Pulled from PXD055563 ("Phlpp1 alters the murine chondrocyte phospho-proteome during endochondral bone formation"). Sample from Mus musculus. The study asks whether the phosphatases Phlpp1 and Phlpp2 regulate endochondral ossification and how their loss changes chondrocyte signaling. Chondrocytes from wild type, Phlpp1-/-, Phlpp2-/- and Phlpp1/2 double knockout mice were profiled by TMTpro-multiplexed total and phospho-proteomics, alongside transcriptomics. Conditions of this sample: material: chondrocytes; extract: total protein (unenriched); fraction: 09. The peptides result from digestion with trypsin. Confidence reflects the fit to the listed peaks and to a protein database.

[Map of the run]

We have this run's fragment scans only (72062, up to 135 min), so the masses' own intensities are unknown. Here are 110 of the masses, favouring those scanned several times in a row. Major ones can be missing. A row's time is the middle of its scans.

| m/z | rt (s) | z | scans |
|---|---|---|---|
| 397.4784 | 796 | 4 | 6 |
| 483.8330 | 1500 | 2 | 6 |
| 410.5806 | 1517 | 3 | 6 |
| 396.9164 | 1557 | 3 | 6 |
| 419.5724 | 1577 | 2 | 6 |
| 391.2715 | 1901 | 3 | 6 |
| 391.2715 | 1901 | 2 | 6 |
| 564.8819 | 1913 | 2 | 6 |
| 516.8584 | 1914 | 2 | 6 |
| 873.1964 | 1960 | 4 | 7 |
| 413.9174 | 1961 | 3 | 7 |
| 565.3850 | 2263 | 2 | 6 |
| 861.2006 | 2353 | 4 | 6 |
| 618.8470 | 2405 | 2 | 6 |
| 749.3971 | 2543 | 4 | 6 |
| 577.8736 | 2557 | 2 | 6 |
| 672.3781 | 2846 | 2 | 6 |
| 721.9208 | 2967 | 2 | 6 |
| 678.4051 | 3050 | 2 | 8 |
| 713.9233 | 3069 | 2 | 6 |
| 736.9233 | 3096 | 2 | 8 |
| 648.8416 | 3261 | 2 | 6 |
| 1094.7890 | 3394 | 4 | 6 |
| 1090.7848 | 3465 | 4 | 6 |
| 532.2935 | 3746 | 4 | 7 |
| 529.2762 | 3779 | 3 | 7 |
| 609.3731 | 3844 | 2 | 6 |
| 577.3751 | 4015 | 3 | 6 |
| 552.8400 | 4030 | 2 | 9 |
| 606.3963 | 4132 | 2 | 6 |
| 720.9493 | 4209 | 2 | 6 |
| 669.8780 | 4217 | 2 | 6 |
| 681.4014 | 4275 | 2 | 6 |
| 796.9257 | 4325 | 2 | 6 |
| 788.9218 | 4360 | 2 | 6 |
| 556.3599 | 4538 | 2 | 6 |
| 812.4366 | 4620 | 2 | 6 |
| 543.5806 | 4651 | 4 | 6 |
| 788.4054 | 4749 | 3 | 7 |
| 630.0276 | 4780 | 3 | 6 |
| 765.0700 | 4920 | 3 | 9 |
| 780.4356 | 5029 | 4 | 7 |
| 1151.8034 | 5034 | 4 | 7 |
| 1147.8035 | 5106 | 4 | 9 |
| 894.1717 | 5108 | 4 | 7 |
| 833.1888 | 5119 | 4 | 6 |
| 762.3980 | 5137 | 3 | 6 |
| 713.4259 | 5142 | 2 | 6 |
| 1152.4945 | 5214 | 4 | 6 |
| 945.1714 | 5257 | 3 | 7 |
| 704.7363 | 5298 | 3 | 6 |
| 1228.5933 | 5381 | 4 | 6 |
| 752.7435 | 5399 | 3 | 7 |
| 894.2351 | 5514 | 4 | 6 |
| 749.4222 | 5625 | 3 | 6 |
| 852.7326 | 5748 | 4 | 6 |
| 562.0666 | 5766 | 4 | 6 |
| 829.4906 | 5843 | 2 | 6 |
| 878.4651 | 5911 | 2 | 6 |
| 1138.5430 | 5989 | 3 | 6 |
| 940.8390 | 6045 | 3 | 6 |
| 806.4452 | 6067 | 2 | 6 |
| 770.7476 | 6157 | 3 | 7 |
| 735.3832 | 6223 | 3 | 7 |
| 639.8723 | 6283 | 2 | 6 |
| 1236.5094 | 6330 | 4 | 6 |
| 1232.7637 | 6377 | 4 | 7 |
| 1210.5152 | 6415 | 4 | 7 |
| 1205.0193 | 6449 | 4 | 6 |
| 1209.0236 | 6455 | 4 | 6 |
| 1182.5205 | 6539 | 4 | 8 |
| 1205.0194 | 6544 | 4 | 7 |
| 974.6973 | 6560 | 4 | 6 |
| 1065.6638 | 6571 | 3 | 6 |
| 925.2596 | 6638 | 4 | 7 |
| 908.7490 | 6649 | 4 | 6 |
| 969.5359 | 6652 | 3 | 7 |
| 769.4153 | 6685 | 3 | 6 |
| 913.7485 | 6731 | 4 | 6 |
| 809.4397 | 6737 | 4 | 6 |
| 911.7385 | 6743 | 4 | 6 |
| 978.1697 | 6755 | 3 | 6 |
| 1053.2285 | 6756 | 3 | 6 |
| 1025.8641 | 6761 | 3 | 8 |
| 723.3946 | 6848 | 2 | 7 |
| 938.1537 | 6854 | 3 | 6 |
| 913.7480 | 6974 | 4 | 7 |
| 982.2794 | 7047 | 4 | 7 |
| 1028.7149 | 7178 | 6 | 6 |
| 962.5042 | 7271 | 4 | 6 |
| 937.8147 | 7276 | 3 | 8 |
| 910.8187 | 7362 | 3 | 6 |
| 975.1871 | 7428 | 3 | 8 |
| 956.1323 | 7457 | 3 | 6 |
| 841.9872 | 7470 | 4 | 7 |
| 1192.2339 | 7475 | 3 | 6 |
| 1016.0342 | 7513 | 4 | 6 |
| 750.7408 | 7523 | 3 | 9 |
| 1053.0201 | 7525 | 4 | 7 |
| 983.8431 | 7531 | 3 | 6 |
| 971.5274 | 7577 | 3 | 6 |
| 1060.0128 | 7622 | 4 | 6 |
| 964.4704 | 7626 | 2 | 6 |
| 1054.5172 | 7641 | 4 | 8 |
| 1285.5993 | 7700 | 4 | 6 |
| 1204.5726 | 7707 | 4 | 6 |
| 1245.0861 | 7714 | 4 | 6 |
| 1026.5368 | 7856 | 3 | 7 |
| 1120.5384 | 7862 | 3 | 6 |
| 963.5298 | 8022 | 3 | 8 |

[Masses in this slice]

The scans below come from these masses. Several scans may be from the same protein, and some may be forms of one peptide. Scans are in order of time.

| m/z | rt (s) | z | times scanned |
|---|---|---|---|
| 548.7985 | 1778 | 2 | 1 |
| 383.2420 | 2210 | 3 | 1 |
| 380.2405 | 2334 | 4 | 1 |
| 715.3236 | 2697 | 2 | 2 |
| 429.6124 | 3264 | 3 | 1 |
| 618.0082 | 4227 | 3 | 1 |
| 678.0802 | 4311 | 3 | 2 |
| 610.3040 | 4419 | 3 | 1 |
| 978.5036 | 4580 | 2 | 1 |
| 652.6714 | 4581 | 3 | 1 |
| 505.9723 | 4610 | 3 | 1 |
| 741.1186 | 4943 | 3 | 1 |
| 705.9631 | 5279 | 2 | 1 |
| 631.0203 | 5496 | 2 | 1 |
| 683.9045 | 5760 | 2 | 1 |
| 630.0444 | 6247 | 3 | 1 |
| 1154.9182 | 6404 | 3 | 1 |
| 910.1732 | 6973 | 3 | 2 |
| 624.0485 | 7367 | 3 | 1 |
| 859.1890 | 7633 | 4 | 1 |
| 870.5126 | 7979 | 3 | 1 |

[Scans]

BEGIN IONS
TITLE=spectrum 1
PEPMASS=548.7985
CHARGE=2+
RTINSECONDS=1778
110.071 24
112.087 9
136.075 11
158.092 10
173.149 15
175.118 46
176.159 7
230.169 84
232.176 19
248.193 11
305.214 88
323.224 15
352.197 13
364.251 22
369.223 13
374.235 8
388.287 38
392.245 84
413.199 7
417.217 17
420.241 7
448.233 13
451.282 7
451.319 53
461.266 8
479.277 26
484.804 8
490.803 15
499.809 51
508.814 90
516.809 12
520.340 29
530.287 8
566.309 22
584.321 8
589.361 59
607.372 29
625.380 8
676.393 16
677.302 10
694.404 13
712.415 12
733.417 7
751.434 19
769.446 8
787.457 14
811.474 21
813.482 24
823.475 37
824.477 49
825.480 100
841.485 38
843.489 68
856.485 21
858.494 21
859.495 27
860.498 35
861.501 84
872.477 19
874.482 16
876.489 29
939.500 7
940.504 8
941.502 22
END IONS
Putative IDs: no confident match

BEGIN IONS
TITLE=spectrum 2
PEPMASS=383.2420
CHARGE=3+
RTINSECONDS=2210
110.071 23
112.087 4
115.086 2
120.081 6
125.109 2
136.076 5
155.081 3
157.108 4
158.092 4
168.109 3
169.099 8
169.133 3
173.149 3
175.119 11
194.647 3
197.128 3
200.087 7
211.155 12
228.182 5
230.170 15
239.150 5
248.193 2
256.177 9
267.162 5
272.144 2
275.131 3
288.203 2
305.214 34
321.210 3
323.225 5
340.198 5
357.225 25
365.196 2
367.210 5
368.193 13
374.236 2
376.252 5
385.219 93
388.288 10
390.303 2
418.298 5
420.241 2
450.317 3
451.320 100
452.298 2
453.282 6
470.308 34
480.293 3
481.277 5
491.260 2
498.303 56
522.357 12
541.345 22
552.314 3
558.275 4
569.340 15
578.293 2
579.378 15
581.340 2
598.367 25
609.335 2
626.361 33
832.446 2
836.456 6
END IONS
Putative IDs: {"RVELAGAK[TMTpro]": 0.99}
Protein: Septin-9 (Septin9, Q80UG5)
Annotated peaks: 112.087 R-NH3 immonium | 120.081 b2-NH3 2+ | 228.182 a2 | 239.150 b2-NH3 | 256.177 b2 | 305.214 tag ion | 340.198 b7-H2O 2+ | 357.225 a3 | 367.210 b3-H2O | 368.193 b3-NH3 | 385.219 b3 | 451.320 y1 | 470.308 a4 | 480.293 b4-H2O | 481.277 b4-NH3 | 498.303 b4 | 522.357 y2 | 541.345 a5 | 552.314 b5-NH3 | 569.340 b5 | 579.378 y3 | 598.367 a6 | 609.335 b6-NH3 | 626.361 b6

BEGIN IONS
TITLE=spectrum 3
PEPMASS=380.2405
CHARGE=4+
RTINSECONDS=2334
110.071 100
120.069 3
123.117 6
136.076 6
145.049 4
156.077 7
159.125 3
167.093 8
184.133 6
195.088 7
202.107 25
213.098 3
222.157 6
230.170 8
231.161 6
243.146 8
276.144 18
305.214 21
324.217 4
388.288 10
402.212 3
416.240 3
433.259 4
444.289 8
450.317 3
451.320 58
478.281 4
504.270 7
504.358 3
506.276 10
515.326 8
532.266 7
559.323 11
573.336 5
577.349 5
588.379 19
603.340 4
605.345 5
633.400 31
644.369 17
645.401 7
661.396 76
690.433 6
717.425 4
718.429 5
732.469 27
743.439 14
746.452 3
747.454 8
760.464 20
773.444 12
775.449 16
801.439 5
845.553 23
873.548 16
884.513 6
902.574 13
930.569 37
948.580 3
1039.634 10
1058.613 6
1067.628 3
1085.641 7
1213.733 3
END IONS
Putative IDs: {"[TMTpro]-RAEVLGHK[TMTpro]": 0.99}
Protein: Septin-9 (Septin9, Q80UG5)
Annotated peaks: 110.071 H immonium | 167.093 internal GH-CO | 195.088 internal GH | 231.161 b1 2+ | 305.214 tag ion | 451.320 y1 | 504.358 a2 | 515.326 b2-NH3 | 588.379 y2 | 633.400 a3 | 644.369 b3-NH3 | 645.401 y3 | 661.396 b3 | 732.469 a4 | 743.439 b4-NH3 | 760.464 b4 | 845.553 a5 | 873.548 b5 | 902.574 a6 | 930.569 b6 | 1039.634 a7 | 1067.628 b7

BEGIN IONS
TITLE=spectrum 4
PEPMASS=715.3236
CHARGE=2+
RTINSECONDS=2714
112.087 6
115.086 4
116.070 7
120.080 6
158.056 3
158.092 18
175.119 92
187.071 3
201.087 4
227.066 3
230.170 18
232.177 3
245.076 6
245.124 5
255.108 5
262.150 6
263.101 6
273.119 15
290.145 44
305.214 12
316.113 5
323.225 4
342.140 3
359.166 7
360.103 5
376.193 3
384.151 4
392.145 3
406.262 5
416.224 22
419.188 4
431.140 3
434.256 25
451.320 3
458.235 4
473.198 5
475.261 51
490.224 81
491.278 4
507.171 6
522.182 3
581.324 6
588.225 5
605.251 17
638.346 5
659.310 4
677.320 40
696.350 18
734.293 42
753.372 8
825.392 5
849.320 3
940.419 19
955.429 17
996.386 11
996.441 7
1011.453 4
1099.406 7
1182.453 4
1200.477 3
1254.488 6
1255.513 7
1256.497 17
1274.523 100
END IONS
Putative IDs: {"[TMTpro]-EFDEDAEDR": 0.99}
Protein: Septin-9 (Septin9, Q80UG5)
Annotated peaks: 112.087 R-NH3 immonium | 120.080 F immonium | 158.092 y1-NH3 | 175.119 y1 | 187.071 internal DA | 201.087 internal AE | 227.066 internal DE-H2O | 245.076 internal DE | 263.101 internal FD | 273.119 y2-NH3 | 290.145 y2 | 305.214 tag ion | 316.113 internal EDA | 360.103 internal DED | 392.145 internal FDE | 406.262 a1 | 419.188 y3 | 431.140 internal DEDA | 434.256 b1 | 473.198 y4-NH3 | 490.224 y4 | 507.171 internal FDED | 581.324 b2 | 588.225 y5-NH3 | 605.251 y5 | 696.350 b3 | 734.293 y6 | 825.392 b4 | 849.320 y7 | 940.419 b5 | 996.386 y8 | 1011.453 b6
Probably co-isolated: [TMTpro]-EGFDSDVNSR, 2+, precursor 715.35. Ions: 262.150 y2 | 376.193 y3 | 475.261 y4 | 491.278 b2 | 638.346 b3 | 677.320 y6 | 753.372 b4 | 955.429 b6 | 996.441 y9

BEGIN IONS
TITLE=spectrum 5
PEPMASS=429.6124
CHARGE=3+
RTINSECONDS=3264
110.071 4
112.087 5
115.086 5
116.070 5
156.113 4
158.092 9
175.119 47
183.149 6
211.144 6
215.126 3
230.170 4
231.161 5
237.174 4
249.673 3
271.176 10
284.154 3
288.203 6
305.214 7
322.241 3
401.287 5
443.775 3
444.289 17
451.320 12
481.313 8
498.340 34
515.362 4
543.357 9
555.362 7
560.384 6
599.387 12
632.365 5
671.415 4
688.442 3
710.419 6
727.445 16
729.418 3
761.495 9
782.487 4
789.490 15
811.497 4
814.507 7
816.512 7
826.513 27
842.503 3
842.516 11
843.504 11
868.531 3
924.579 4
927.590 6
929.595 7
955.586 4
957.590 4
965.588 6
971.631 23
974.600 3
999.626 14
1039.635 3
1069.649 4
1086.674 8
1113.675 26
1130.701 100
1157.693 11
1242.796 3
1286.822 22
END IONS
Putative IDs: {"[TMTpro]-RVQTPLLR": 0.99}
Protein: Septin-9 (Septin9, Q80UG5)
Annotated peaks: 112.087 R-NH3 immonium | 158.092 y1-NH3 | 175.119 y1 | 231.161 b1 2+ | 249.673 y4 2+ | 271.176 y2-NH3 | 288.203 y2 | 305.214 tag ion | 401.287 y3 | 443.775 b5 2+ | 481.313 y4-NH3 | 498.340 y4 | 543.357 b2-NH3 | 560.384 b2 | 599.387 y5 | 671.415 b3-NH3 | 688.442 b3 | 710.419 y6-NH3 | 727.445 y6 | 761.495 a4 | 789.490 b4 | 826.513 y7 | 868.531 b5-H2O | 971.631 a6 | 999.626 b6 | 1286.822 parent

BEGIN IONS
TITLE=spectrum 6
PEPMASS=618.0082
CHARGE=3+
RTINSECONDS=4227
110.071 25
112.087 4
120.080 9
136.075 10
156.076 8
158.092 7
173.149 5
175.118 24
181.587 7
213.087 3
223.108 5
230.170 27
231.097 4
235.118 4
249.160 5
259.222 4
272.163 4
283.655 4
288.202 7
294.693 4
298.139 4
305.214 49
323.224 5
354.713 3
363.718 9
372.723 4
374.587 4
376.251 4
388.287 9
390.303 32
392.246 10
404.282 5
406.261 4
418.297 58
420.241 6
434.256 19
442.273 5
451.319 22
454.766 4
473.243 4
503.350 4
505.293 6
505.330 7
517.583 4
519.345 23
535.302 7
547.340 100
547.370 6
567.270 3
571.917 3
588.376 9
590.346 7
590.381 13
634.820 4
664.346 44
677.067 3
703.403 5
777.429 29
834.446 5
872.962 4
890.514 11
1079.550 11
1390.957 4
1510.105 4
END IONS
Putative IDs: {"[TMTpro]-ETEILQMDHK[TMTpro]": 0.99}
Protein: Girdin (Ccdc88a, Q5SNZ0)
Annotated peaks: 110.071 H immonium | 294.693 y2 2+ | 305.214 tag ion | 406.261 a1 | 434.256 b1 | 451.319 y1 | 473.243 y5-NH3 2+ | 535.302 b2 | 588.376 y2 | 664.346 b3 | 703.403 y3 | 777.429 b4 | 834.446 y4 | 890.514 b5

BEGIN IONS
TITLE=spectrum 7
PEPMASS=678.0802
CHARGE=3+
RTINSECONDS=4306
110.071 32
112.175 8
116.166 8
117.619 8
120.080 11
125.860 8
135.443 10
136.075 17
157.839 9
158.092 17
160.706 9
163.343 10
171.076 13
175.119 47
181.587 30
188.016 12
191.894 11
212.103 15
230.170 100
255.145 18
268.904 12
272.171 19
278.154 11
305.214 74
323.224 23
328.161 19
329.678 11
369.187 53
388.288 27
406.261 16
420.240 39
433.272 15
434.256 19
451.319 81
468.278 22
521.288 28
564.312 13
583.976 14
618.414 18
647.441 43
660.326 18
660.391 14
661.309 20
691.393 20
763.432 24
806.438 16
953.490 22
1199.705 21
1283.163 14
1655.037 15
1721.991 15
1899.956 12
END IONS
Putative IDs: {"[TMTpro]-DTVAFDK[TMTpro]PVK[TMTpro]": 0.99}
Protein: Peroxisomal N(1)-acetyl-spermine/spermidine oxidase (Paox, Q8C0L6)
Annotated peaks: 120.080 F immonium | 305.214 tag ion | 420.240 b1 | 451.319 y1 | 521.288 b2 | 647.441 y3 | 691.393 b4 | 953.490 b6

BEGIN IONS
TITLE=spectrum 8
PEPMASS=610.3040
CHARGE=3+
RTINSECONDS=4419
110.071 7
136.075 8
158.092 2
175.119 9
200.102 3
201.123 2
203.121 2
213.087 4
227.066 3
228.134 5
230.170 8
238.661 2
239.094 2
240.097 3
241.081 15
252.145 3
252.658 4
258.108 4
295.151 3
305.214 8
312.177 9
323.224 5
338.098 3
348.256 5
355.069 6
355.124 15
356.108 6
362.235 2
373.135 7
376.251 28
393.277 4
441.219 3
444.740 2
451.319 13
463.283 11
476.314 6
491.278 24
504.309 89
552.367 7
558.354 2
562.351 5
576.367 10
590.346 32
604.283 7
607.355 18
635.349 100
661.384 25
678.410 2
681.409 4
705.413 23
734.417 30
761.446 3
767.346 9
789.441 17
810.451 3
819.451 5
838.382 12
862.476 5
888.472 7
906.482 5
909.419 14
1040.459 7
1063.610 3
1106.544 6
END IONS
Putative IDs: {"[TMTpro]-GEVAQMAAYYEHR": 0.99}
Protein: Replication factor C subunit 3 (Rfc3, Q8R323)
Annotated peaks: 110.071 H immonium | 136.075 Y immonium | 158.092 y1-NH3 | 175.119 y1 | 295.151 y2-NH3 | 305.214 tag ion | 312.177 y2 | 362.235 b1 | 441.219 y3 | 463.283 a2 | 491.278 b2 | 562.351 a3 | 590.346 b3 | 604.283 y4 | 661.384 b4 | 761.446 a5 | 767.346 y5 | 789.441 b5 | 838.382 y6 | 909.419 y7 | 1040.459 y8

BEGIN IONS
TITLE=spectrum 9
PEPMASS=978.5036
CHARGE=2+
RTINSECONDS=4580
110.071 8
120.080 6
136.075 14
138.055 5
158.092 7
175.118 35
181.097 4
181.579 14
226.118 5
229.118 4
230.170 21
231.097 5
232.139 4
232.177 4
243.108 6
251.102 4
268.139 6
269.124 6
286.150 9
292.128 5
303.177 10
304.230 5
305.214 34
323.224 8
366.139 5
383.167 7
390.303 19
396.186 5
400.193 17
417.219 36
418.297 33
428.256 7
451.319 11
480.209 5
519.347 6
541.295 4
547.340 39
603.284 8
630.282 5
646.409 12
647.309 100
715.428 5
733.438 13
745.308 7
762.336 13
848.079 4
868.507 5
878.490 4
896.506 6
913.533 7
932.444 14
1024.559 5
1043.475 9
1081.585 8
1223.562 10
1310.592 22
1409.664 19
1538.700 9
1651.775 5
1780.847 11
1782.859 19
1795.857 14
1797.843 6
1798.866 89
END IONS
Putative IDs: {"[TMTpro]-LEVSYQGLDTENQR": 0.99}
Protein: Girdin (Ccdc88a, Q5SNZ0)
Annotated peaks: 136.075 Y immonium | 158.092 y1-NH3 | 175.118 y1 | 229.118 internal EV | 231.097 internal TE | 243.108 internal NQ | 251.102 internal SY | 286.150 y2-NH3 | 292.128 internal YQ | 303.177 y2 | 305.214 tag ion | 390.303 a1 | 400.193 y3-NH3 | 417.219 y3 | 418.297 b1 | 519.347 a2 | 547.340 b2 | 603.284 y10-H2O 2+ | 630.282 y5-NH3 | 646.409 b3 | 647.309 y5 | 715.428 b4-H2O | 733.438 b4 | 745.308 y6-NH3 | 762.336 y6 | 868.507 a5 | 878.490 b5-H2O | 896.506 b5 | 932.444 y8 | 1024.559 b6 | 1043.475 y9-NH3 | 1081.585 b7 | 1223.562 y10 | 1310.592 y11 | 1409.664 y12 | 1538.700 y13

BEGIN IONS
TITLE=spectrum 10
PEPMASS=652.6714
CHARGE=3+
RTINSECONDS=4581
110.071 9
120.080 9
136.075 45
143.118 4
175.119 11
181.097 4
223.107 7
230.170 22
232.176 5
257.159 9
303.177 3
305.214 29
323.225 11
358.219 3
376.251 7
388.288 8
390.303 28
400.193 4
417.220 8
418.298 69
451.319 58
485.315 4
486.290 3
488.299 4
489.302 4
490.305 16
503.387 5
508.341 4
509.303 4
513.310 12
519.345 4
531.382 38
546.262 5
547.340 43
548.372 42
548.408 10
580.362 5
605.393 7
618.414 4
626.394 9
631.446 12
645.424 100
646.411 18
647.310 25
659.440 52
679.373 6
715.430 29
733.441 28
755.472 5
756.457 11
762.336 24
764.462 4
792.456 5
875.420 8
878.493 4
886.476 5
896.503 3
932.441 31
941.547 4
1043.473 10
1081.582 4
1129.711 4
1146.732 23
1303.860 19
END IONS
The same neutral mass as scan 9, at another charge and at about the same time. Recurring here: scan 9's b5, b7, y1, y2, y3, y5, y6 and y8.
Putative IDs: {"[TMTpro]-LEVSYQGLDTENQR": 0.99}
Protein: Girdin (Ccdc88a, Q5SNZ0)
Annotated peaks: 136.075 Y immonium | 175.119 y1 | 303.177 y2 | 305.214 tag ion | 390.303 a1 | 400.193 y3-NH3 | 417.220 y3 | 418.298 b1 | 519.345 a2 | 546.262 y4 | 547.340 b2 | 618.414 a3 | 646.411 b3 | 647.310 y5 | 715.430 b4-H2O | 733.441 b4 | 762.336 y6 | 875.420 y7 | 878.493 b5-H2O | 896.503 b5 | 932.441 y8 | 1043.473 y9-NH3 | 1081.582 b7

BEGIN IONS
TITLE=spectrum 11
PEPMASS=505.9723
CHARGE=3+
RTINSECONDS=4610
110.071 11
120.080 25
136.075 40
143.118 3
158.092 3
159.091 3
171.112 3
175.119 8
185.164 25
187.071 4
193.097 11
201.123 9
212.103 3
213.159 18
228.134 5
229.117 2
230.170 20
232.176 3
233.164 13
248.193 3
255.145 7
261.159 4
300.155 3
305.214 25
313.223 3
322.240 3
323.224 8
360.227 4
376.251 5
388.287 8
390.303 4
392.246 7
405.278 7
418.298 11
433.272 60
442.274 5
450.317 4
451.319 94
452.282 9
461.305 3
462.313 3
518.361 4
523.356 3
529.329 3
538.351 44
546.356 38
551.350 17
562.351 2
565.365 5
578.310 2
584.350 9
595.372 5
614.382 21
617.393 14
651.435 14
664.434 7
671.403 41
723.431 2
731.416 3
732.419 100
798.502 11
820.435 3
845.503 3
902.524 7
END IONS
Putative IDs: {"[TMTpro]-QLADIGYK[TMTpro]": 0.99}
Protein: Cytochrome c oxidase assembly protein COX14 (Cox14, Q8BH51)
Annotated peaks: 136.075 Y immonium | 143.118 internal IG-CO | 171.112 internal IG | 187.071 internal AD | 201.123 internal DI-CO | 229.117 internal DI | 300.155 internal LAD | 305.214 tag ion | 405.278 a1 | 433.272 b1 | 451.319 y1 | 518.361 a2 | 529.329 b2-NH3 | 546.356 b2 | 614.382 y2 | 617.393 b3 | 671.403 y3 | 732.419 b4 | 845.503 b5 | 902.524 b6

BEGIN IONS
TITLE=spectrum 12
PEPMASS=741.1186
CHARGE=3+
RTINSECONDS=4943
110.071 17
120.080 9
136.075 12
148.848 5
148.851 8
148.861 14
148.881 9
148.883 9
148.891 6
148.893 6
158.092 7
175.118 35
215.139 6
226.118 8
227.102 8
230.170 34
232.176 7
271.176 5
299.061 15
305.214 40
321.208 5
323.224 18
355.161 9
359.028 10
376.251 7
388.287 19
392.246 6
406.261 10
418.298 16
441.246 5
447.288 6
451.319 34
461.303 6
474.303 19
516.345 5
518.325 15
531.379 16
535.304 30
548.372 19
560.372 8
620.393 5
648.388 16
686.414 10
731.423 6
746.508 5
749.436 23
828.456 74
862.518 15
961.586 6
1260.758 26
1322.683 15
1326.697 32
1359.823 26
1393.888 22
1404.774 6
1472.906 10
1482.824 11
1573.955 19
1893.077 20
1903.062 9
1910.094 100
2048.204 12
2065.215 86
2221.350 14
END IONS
Putative IDs: {"[TMTpro]-TEITIVK[TMTpro]PQESVLR": 0.99}
Protein: Septin-9 (Septin9, Q80UG5)
Annotated peaks: 158.092 y1-NH3 | 175.118 y1 | 271.176 y2-NH3 | 305.214 tag ion | 355.161 internal PQE | 406.261 b1 | 474.303 y4 | 535.304 b2 | 620.393 a3 | 648.388 b3 | 731.423 b4-H2O | 746.508 internal TIVK[TMTpro] | 749.436 b4 | 828.456 y7 | 862.518 b5 | 961.586 b6 | 1260.758 y8 | 1359.823 y9 | 1393.888 b7 | 1472.906 y10 | 1573.955 y11 | 2221.350 parent

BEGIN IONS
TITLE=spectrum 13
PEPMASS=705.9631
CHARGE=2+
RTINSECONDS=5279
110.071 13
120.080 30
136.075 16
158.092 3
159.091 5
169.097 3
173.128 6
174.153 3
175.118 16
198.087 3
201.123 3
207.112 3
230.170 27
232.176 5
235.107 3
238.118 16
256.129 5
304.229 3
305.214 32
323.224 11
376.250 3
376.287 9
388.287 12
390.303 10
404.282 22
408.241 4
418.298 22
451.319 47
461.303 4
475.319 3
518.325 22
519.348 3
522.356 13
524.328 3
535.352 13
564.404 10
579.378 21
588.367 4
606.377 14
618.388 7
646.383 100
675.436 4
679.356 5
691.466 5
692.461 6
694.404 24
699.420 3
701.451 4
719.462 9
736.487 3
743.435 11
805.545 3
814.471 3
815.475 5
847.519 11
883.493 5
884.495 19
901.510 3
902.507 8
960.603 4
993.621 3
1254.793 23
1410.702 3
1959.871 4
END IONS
Putative IDs: {"[TMTpro]-LTSIQLK[TMTpro]": 0.99}
Protein: Girdin (Ccdc88a, Q5SNZ0)
Annotated peaks: 305.214 tag ion | 390.303 a1 | 418.298 b1 | 451.319 y1 | 519.348 b2 | 564.404 y2 | 588.367 b3-H2O | 606.377 b3 | 675.436 y3-NH3 | 691.466 a4 | 692.461 y3 | 701.451 b4-H2O | 719.462 b4 | 805.545 y4 | 847.519 b5 | 960.603 b6 | 993.621 y6

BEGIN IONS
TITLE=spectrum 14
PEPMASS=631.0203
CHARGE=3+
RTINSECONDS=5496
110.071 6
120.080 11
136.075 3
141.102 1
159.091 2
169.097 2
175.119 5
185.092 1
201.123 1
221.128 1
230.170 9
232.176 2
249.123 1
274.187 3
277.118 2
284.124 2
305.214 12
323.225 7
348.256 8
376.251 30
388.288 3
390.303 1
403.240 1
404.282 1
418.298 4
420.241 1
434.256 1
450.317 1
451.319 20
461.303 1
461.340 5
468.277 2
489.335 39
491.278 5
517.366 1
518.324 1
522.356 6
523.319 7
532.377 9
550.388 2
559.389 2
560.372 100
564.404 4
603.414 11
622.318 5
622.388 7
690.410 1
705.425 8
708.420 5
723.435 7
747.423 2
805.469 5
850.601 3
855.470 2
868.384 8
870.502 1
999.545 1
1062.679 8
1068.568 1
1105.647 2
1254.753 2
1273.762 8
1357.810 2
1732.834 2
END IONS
Putative IDs: {"[TMTpro]-AFVTFESPADAK[TMTpro]": 0.99}
Protein: RNA binding motif protein, X-linked-like-1 (Rbmxl1, Q91VM5) (or a close relative)
Annotated peaks: 120.080 F immonium | 284.124 internal PAD | 305.214 tag ion | 348.256 a1 | 376.251 b1 | 403.240 y5 2+ | 451.319 y1 | 522.356 y2 | 523.319 b2 | 622.388 b3 | 690.410 y4-H2O | 705.425 b4-H2O | 708.420 y4 | 723.435 b4 | 805.469 y5 | 870.502 b5 | 999.545 b6 | 1068.568 b7-H2O

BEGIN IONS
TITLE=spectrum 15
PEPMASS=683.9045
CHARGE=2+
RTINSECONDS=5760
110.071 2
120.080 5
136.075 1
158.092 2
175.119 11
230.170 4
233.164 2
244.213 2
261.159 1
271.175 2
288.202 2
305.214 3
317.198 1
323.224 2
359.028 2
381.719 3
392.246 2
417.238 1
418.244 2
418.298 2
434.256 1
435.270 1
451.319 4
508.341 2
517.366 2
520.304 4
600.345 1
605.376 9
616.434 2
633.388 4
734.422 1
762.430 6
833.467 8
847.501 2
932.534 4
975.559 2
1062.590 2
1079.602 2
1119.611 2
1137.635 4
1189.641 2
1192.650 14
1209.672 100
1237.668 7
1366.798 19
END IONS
Putative IDs: {"[TMTpro]-SQLEAVFLR": 0.99}
Protein: 5'-3' exonuclease PLD3 (Pld3, O35405)
Annotated peaks: 120.080 F immonium | 158.092 y1-NH3 | 175.119 y1 | 271.175 y2-NH3 | 288.202 y2 | 305.214 tag ion | 392.246 b1 | 418.244 y3-NH3 | 435.270 y3 | 520.304 b2 | 605.376 y5 | 633.388 b3 | 734.422 y6 | 762.430 b4 | 833.467 b5 | 847.501 y7 | 932.534 b6 | 975.559 y8 | 1079.602 b7 | 1366.798 parent

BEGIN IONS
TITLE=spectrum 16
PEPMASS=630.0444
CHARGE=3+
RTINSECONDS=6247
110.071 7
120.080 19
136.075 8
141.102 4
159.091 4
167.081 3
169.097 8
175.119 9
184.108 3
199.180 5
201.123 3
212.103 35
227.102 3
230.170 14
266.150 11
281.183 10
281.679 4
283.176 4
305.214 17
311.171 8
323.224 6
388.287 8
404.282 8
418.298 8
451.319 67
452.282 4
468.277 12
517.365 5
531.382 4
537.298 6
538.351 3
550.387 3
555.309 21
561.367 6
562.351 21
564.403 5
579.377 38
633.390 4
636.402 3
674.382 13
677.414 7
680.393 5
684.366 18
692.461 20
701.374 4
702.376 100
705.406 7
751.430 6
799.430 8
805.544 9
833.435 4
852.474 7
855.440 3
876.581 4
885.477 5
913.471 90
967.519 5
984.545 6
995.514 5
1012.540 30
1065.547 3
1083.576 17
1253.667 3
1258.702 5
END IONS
Putative IDs: {"[TMTpro]-YSFPNVALIQK[TMTpro]": 0.99}
Protein: WD repeat-containing protein 35 (Wdr35, Q8BND3)
Annotated peaks: 120.080 F immonium | 136.075 Y immonium | 184.108 internal PN-CO | 212.103 internal PN | 281.679 y2-NH3 2+ | 305.214 tag ion | 311.171 internal PNV | 451.319 y1 | 468.277 b1 | 537.298 b2-H2O | 555.309 b2 | 561.367 y2-H2O | 562.351 y2-NH3 | 579.377 y2 | 674.382 a3 | 684.366 b3-H2O | 692.461 y3 | 702.376 b3 | 799.430 b4 | 805.544 y4 | 876.581 y5 | 885.477 a5 | 913.471 b5 | 984.545 a6 | 995.514 b6-NH3 | 1012.540 b6 | 1083.576 b7

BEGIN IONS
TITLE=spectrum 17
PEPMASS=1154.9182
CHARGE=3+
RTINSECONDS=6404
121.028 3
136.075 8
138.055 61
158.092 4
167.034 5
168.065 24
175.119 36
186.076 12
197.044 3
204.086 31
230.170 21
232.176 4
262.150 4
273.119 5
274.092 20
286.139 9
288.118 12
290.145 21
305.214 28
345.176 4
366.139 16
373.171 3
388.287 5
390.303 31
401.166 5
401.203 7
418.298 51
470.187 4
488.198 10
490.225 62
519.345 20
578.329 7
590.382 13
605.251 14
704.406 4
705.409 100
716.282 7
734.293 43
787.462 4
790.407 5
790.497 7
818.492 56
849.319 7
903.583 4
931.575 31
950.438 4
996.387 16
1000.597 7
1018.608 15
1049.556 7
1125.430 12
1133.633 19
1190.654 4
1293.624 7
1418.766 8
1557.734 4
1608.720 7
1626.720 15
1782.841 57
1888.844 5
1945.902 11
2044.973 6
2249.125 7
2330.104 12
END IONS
Relative to scan 4, this peptide measures about 2033.10 Da heavier. The peaks in common include that scan's y1, y2, y4, y5, y6, y7 and y8.
Putative IDs: {"[TMTpro]-ITADLLSN[Deamidated]GIDVYPQK[TMTpro]EFDEDAEDR": 0.99}
Protein: Septin-9 (Septin9, Q80UG5)
Annotated peaks: 136.075 Y immonium | 158.092 y1-NH3 | 175.119 y1 | 273.119 y2-NH3 | 286.139 internal N[Deamidated]GI | 288.118 internal TAD | 290.145 y2 | 305.214 tag ion | 373.171 internal LSN[Deamidated]G | 390.303 a1 | 401.166 internal N[Deamidated]GID | 401.203 internal TADL | 418.298 b1 | 490.225 y4 | 519.345 b2 | 590.382 b3 | 605.251 y5 | 705.409 b4 | 716.282 y6-H2O | 734.293 y6 | 787.462 internal PQK[TMTpro]E | 790.497 a5 | 818.492 b5 | 849.319 y7 | 903.583 a6 | 931.575 b6 | 996.387 y8 | 1000.597 b7-H2O | 1018.608 b7 | 1049.556 internal PQK[TMTpro]EFD | 1125.430 y9 | 1133.633 b8 | 1190.654 b9 | 1418.766 b11 | 1557.734 y10 | 1782.841 y12 | 1945.902 y13 | 2044.973 y14 | 2330.104 y17

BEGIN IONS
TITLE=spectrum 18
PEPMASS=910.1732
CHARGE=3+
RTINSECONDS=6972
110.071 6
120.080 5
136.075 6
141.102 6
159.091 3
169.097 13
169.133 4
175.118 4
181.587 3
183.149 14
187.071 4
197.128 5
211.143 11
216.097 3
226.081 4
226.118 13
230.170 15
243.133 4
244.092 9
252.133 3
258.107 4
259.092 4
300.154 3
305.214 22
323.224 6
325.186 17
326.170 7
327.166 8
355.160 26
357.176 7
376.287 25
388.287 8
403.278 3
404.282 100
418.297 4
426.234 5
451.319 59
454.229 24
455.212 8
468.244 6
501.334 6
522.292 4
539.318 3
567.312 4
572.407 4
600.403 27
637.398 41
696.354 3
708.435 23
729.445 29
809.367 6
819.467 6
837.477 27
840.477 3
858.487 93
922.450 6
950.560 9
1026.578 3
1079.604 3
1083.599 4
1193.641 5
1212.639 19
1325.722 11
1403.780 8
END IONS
Putative IDs: {"[TMTpro]-VPVEEPAGELPLNEIEAWK[TMTpro]": 0.99}
Protein: 5'-3' exonuclease PLD3 (Pld3, O35405)
Annotated peaks: 141.102 internal PA-CO | 159.091 W immonium | 169.097 internal PA | 169.133 internal PV-CO | 183.149 internal LP-CO | 187.071 internal GE | 197.128 internal PV | 211.143 internal LP | 216.097 internal NE-CO | 226.081 internal NE-H2O | 226.118 internal PAG | 243.133 internal EL | 244.092 internal NE | 258.107 internal AGE | 259.092 internal EE | 300.154 internal GEL | 305.214 tag ion | 325.186 internal PLN | 326.170 internal PVE | 355.160 internal EPAG | 357.176 internal LNE | 376.287 a1 | 404.282 b1 | 451.319 y1 | 454.229 internal PLNE | 455.212 internal PVEE | 468.244 internal PAGEL | 501.334 b2 | 567.312 internal PLNEI | 572.407 a3 | 600.403 b3 | 637.398 y2 | 696.354 internal PLNEIE | 708.435 y3 | 729.445 b4 | 819.467 y4-H2O | 837.477 y4 | 840.477 b5-H2O | 858.487 b5 | 950.560 y5 | 1026.578 b7 | 1079.604 y6 | 1083.599 b8 | 1193.641 y7 | 1212.639 b9 | 1325.722 b10 | 1403.780 y9

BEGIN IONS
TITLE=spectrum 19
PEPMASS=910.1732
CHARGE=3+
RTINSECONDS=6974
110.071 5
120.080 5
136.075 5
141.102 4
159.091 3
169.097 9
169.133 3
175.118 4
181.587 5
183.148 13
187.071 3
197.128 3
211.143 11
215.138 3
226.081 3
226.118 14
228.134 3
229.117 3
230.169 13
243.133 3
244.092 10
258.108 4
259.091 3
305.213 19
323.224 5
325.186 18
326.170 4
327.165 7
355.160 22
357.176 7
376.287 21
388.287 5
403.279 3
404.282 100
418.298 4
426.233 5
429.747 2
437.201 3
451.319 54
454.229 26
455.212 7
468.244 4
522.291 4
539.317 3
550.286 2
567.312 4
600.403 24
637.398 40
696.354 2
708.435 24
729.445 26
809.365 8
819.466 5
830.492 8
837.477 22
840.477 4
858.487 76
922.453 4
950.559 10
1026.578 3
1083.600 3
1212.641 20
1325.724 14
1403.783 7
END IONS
Same precursor as scan 18 and at about the same time. Recurring here: that scan's b9, b10, y1, y2, y3, y4, y5 and y9.
Putative IDs: {"[TMTpro]-VPVEEPAGELPLNEIEAWK[TMTpro]": 0.99}
Protein: 5'-3' exonuclease PLD3 (Pld3, O35405)
Annotated peaks: 141.102 internal PA-CO | 159.091 W immonium | 169.097 internal PA | 169.133 internal PV-CO | 183.148 internal LP-CO | 187.071 internal GE | 197.128 internal PV | 211.143 internal LP | 215.138 internal EL-CO | 226.081 internal NE-H2O | 226.118 internal PAG | 228.134 internal LN | 229.117 internal VE | 243.133 internal EL | 244.092 internal NE | 258.108 internal AGE | 259.091 internal EE | 305.213 tag ion | 325.186 internal PLN | 326.170 internal PVE | 355.160 internal EPAG | 357.176 internal LNE | 376.287 a1 | 404.282 b1 | 451.319 y1 | 454.229 internal PLNE | 455.212 internal PVEE | 468.244 internal PAGEL | 567.312 internal PLNEI | 600.403 b3 | 637.398 y2 | 696.354 internal PLNEIE | 708.435 y3 | 729.445 b4 | 819.466 y4-H2O | 830.492 a5 | 837.477 y4 | 840.477 b5-H2O | 858.487 b5 | 950.559 y5 | 1026.578 b7 | 1083.600 b8 | 1212.641 b9 | 1325.724 b10 | 1403.783 y9

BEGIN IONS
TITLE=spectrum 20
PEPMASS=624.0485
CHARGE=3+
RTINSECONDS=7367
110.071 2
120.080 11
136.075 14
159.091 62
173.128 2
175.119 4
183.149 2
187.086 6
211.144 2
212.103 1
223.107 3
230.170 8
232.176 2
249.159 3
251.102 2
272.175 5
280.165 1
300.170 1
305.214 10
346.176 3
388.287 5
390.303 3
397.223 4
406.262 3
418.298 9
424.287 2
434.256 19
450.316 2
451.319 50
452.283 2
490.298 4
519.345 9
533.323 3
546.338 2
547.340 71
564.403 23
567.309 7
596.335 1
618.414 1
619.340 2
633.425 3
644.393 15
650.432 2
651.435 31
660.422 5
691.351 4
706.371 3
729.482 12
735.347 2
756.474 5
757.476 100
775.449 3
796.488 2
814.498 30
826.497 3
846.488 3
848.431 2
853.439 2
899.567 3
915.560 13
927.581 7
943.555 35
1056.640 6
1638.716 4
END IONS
Putative IDs: {"[TMTpro]-EIPLWIYSLK[TMTpro]": 0.99}
Protein: Volume-regulated anion channel subunit LRRC8A (Lrrc8a, Q80WG5)
Annotated peaks: 136.075 Y immonium | 159.091 W immonium | 183.149 internal IP-CO | 211.144 internal IP | 223.107 internal YS-CO | 251.102 internal YS | 272.175 internal LW-CO | 300.170 internal LW | 305.214 tag ion | 397.223 internal PLW | 406.262 a1 | 434.256 b1 | 451.319 y1 | 519.345 a2 | 547.340 b2 | 564.403 y2 | 633.425 y3-H2O | 644.393 b3 | 651.435 y3 | 729.482 a4 | 757.476 b4 | 796.488 y4-H2O | 814.498 y4 | 915.560 a5 | 927.581 y5 | 943.555 b5 | 1056.640 b6

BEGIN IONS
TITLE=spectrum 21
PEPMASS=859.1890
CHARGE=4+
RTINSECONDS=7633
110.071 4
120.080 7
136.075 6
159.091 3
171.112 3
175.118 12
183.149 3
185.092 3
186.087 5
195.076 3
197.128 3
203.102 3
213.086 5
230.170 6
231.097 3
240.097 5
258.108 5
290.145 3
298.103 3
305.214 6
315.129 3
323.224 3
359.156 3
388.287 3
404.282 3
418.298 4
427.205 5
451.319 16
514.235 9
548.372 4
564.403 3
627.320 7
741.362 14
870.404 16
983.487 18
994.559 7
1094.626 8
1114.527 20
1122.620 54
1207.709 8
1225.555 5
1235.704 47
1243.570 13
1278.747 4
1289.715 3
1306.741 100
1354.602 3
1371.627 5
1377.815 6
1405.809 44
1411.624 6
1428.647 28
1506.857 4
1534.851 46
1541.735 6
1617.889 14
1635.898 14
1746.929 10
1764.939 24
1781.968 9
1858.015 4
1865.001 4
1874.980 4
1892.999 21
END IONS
Putative IDs: {"[TMTpro]-RLEAGYQIAVETEQIGQEMLENLSHDR": 0.99}
Protein: Vesicle transport through interaction with t-SNAREs homolog 1A (Vti1a, O89116)
Annotated peaks: 110.071 H immonium | 136.075 Y immonium | 171.112 internal AV | 175.118 y1 | 186.087 internal GQ | 203.102 internal ET-CO | 213.086 internal ET-H2O | 231.097 internal ET | 240.097 internal EQ-H2O | 258.108 internal EQ | 290.145 y2 | 305.214 tag ion | 315.129 internal GQE | 359.156 internal TEQ | 427.205 y3 | 514.235 y4 | 627.320 y5 | 741.362 y6 | 870.404 y7 | 983.487 y8 | 994.559 b6 | 1094.626 a7 | 1114.527 y9 | 1122.620 b7 | 1207.709 a8 | 1225.555 y10-H2O | 1235.704 b8 | 1243.570 y10 | 1278.747 a9 | 1289.715 b9-NH3 | 1306.741 b9 | 1354.602 y11-NH3 | 1371.627 y11 | 1377.815 a10 | 1405.809 b10 | 1411.624 y12-NH3 | 1428.647 y12 | 1506.857 a11 | 1534.851 b11 | 1541.735 y13 | 1617.889 b12-H2O | 1635.898 b12 | 1746.929 b13-H2O | 1764.939 b13 | 1865.001 a14 | 1874.980 b14-H2O | 1892.999 b14

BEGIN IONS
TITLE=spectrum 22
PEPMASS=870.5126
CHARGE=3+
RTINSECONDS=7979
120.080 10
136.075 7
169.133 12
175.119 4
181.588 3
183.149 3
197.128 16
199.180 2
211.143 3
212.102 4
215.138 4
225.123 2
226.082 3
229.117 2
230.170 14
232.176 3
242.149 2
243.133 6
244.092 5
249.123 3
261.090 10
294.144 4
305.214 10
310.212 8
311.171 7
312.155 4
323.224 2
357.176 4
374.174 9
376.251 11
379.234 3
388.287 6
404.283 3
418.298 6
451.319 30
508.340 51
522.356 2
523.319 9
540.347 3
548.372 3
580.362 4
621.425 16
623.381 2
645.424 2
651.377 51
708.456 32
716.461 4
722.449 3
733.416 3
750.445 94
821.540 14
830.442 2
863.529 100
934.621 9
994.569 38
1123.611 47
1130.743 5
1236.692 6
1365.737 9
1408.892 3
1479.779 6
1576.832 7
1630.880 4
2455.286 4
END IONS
Putative IDs: {"[TMTpro]-AFQVLMELENPVLISLGK[TMTpro]": 0.99}
Protein: Phospholysine phosphohistidine inorganic pyrophosphate phosphatase (Lhpp, Q9D7I5)
Annotated peaks: 120.080 F immonium | 169.133 internal PV-CO | 197.128 internal PV | 212.102 internal NP | 215.138 internal EL-CO | 225.123 internal EL-H2O | 226.082 internal EN-H2O | 243.133 internal EL | 244.092 internal EN | 261.090 internal ME | 305.214 tag ion | 310.212 internal PVL | 311.171 internal NPV | 357.176 internal LEN | 374.174 internal LME | 376.251 b1 | 451.319 y1 | 508.340 y2 | 523.319 b2 | 621.425 y3 | 623.381 a3 | 651.377 b3 | 708.456 y4 | 722.449 a4 | 733.416 b4-NH3 | 750.445 b4 | 821.540 y5 | 863.529 b5 | 934.621 y6 | 994.569 b6 | 1123.611 b7 | 1130.743 y8 | 1236.692 b8 | 1365.737 b9 | 1479.779 b10 | 1576.832 b11

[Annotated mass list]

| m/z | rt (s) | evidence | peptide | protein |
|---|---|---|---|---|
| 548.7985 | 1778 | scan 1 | unknown | - |
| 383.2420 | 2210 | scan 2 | RVELAGAK[TMTpro] | Septin9 |
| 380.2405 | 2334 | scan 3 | [TMTpro]-RAEVLGHK[TMTpro] | Septin9 |
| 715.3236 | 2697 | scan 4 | [TMTpro]-EFDEDAEDR | Septin9 |
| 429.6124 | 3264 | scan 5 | [TMTpro]-RVQTPLLR | Septin9 |
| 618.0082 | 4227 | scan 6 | [TMTpro]-ETEILQMDHK[TMTpro] | Ccdc88a |
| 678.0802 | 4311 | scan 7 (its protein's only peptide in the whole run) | [TMTpro]-DTVAFDK[TMTpro]PVK[TMTpro] | Paox (rests on one peptide) |
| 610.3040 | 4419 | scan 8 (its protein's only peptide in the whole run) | [TMTpro]-GEVAQMAAYYEHR | Rfc3 (rests on one peptide) |
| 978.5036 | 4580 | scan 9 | [TMTpro]-LEVSYQGLDTENQR | Ccdc88a |
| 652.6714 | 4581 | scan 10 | [TMTpro]-LEVSYQGLDTENQR | Ccdc88a |
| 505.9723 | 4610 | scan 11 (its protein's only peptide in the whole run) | [TMTpro]-QLADIGYK[TMTpro] | Cox14 (rests on one peptide) |
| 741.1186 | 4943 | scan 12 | [TMTpro]-TEITIVK[TMTpro]PQESVLR | Septin9 |
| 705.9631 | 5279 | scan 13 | [TMTpro]-LTSIQLK[TMTpro] | Ccdc88a |
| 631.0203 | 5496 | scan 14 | [TMTpro]-AFVTFESPADAK[TMTpro] | Rbmxl1 (or a close relative) |
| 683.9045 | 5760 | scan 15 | [TMTpro]-SQLEAVFLR | Pld3 |
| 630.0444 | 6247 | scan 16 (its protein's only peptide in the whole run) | [TMTpro]-YSFPNVALIQK[TMTpro] | Wdr35 (rests on one peptide) |
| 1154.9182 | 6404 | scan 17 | [TMTpro]-ITADLLSN[Deamidated]GIDVYPQK[TMTpro]EFDEDAEDR | Septin9 |
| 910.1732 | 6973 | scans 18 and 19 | [TMTpro]-VPVEEPAGELPLNEIEAWK[TMTpro] | Pld3 |
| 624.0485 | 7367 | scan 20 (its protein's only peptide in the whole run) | [TMTpro]-EIPLWIYSLK[TMTpro] | Lrrc8a (rests on one peptide) |
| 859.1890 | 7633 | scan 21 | [TMTpro]-RLEAGYQIAVETEQIGQEMLENLSHDR | Vti1a |
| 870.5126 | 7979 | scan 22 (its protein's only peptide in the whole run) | [TMTpro]-AFQVLMELENPVLISLGK[TMTpro] | Lhpp (rests on one peptide) |

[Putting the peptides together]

- Scans 2, 3, 4, 5, 12 and 17: 6 peptides of Septin-9 (Septin9, Q80UG5). These scans cover residues 46-53, 92-99, 135-142, 151-164 and 459-483 of its 583 residues.
- Scans 6, 9, 10 and 13: 3 peptides of Girdin (Ccdc88a, Q5SNZ0). These scans cover residues 754-767, 1260-1269 and 1695-1701 of its 1873 residues.
- Scans 15, 18 and 19: 2 peptides of 5'-3' exonuclease PLD3 (Pld3, O35405). These scans cover residues 12-30 and 456-464 of its 488 residues.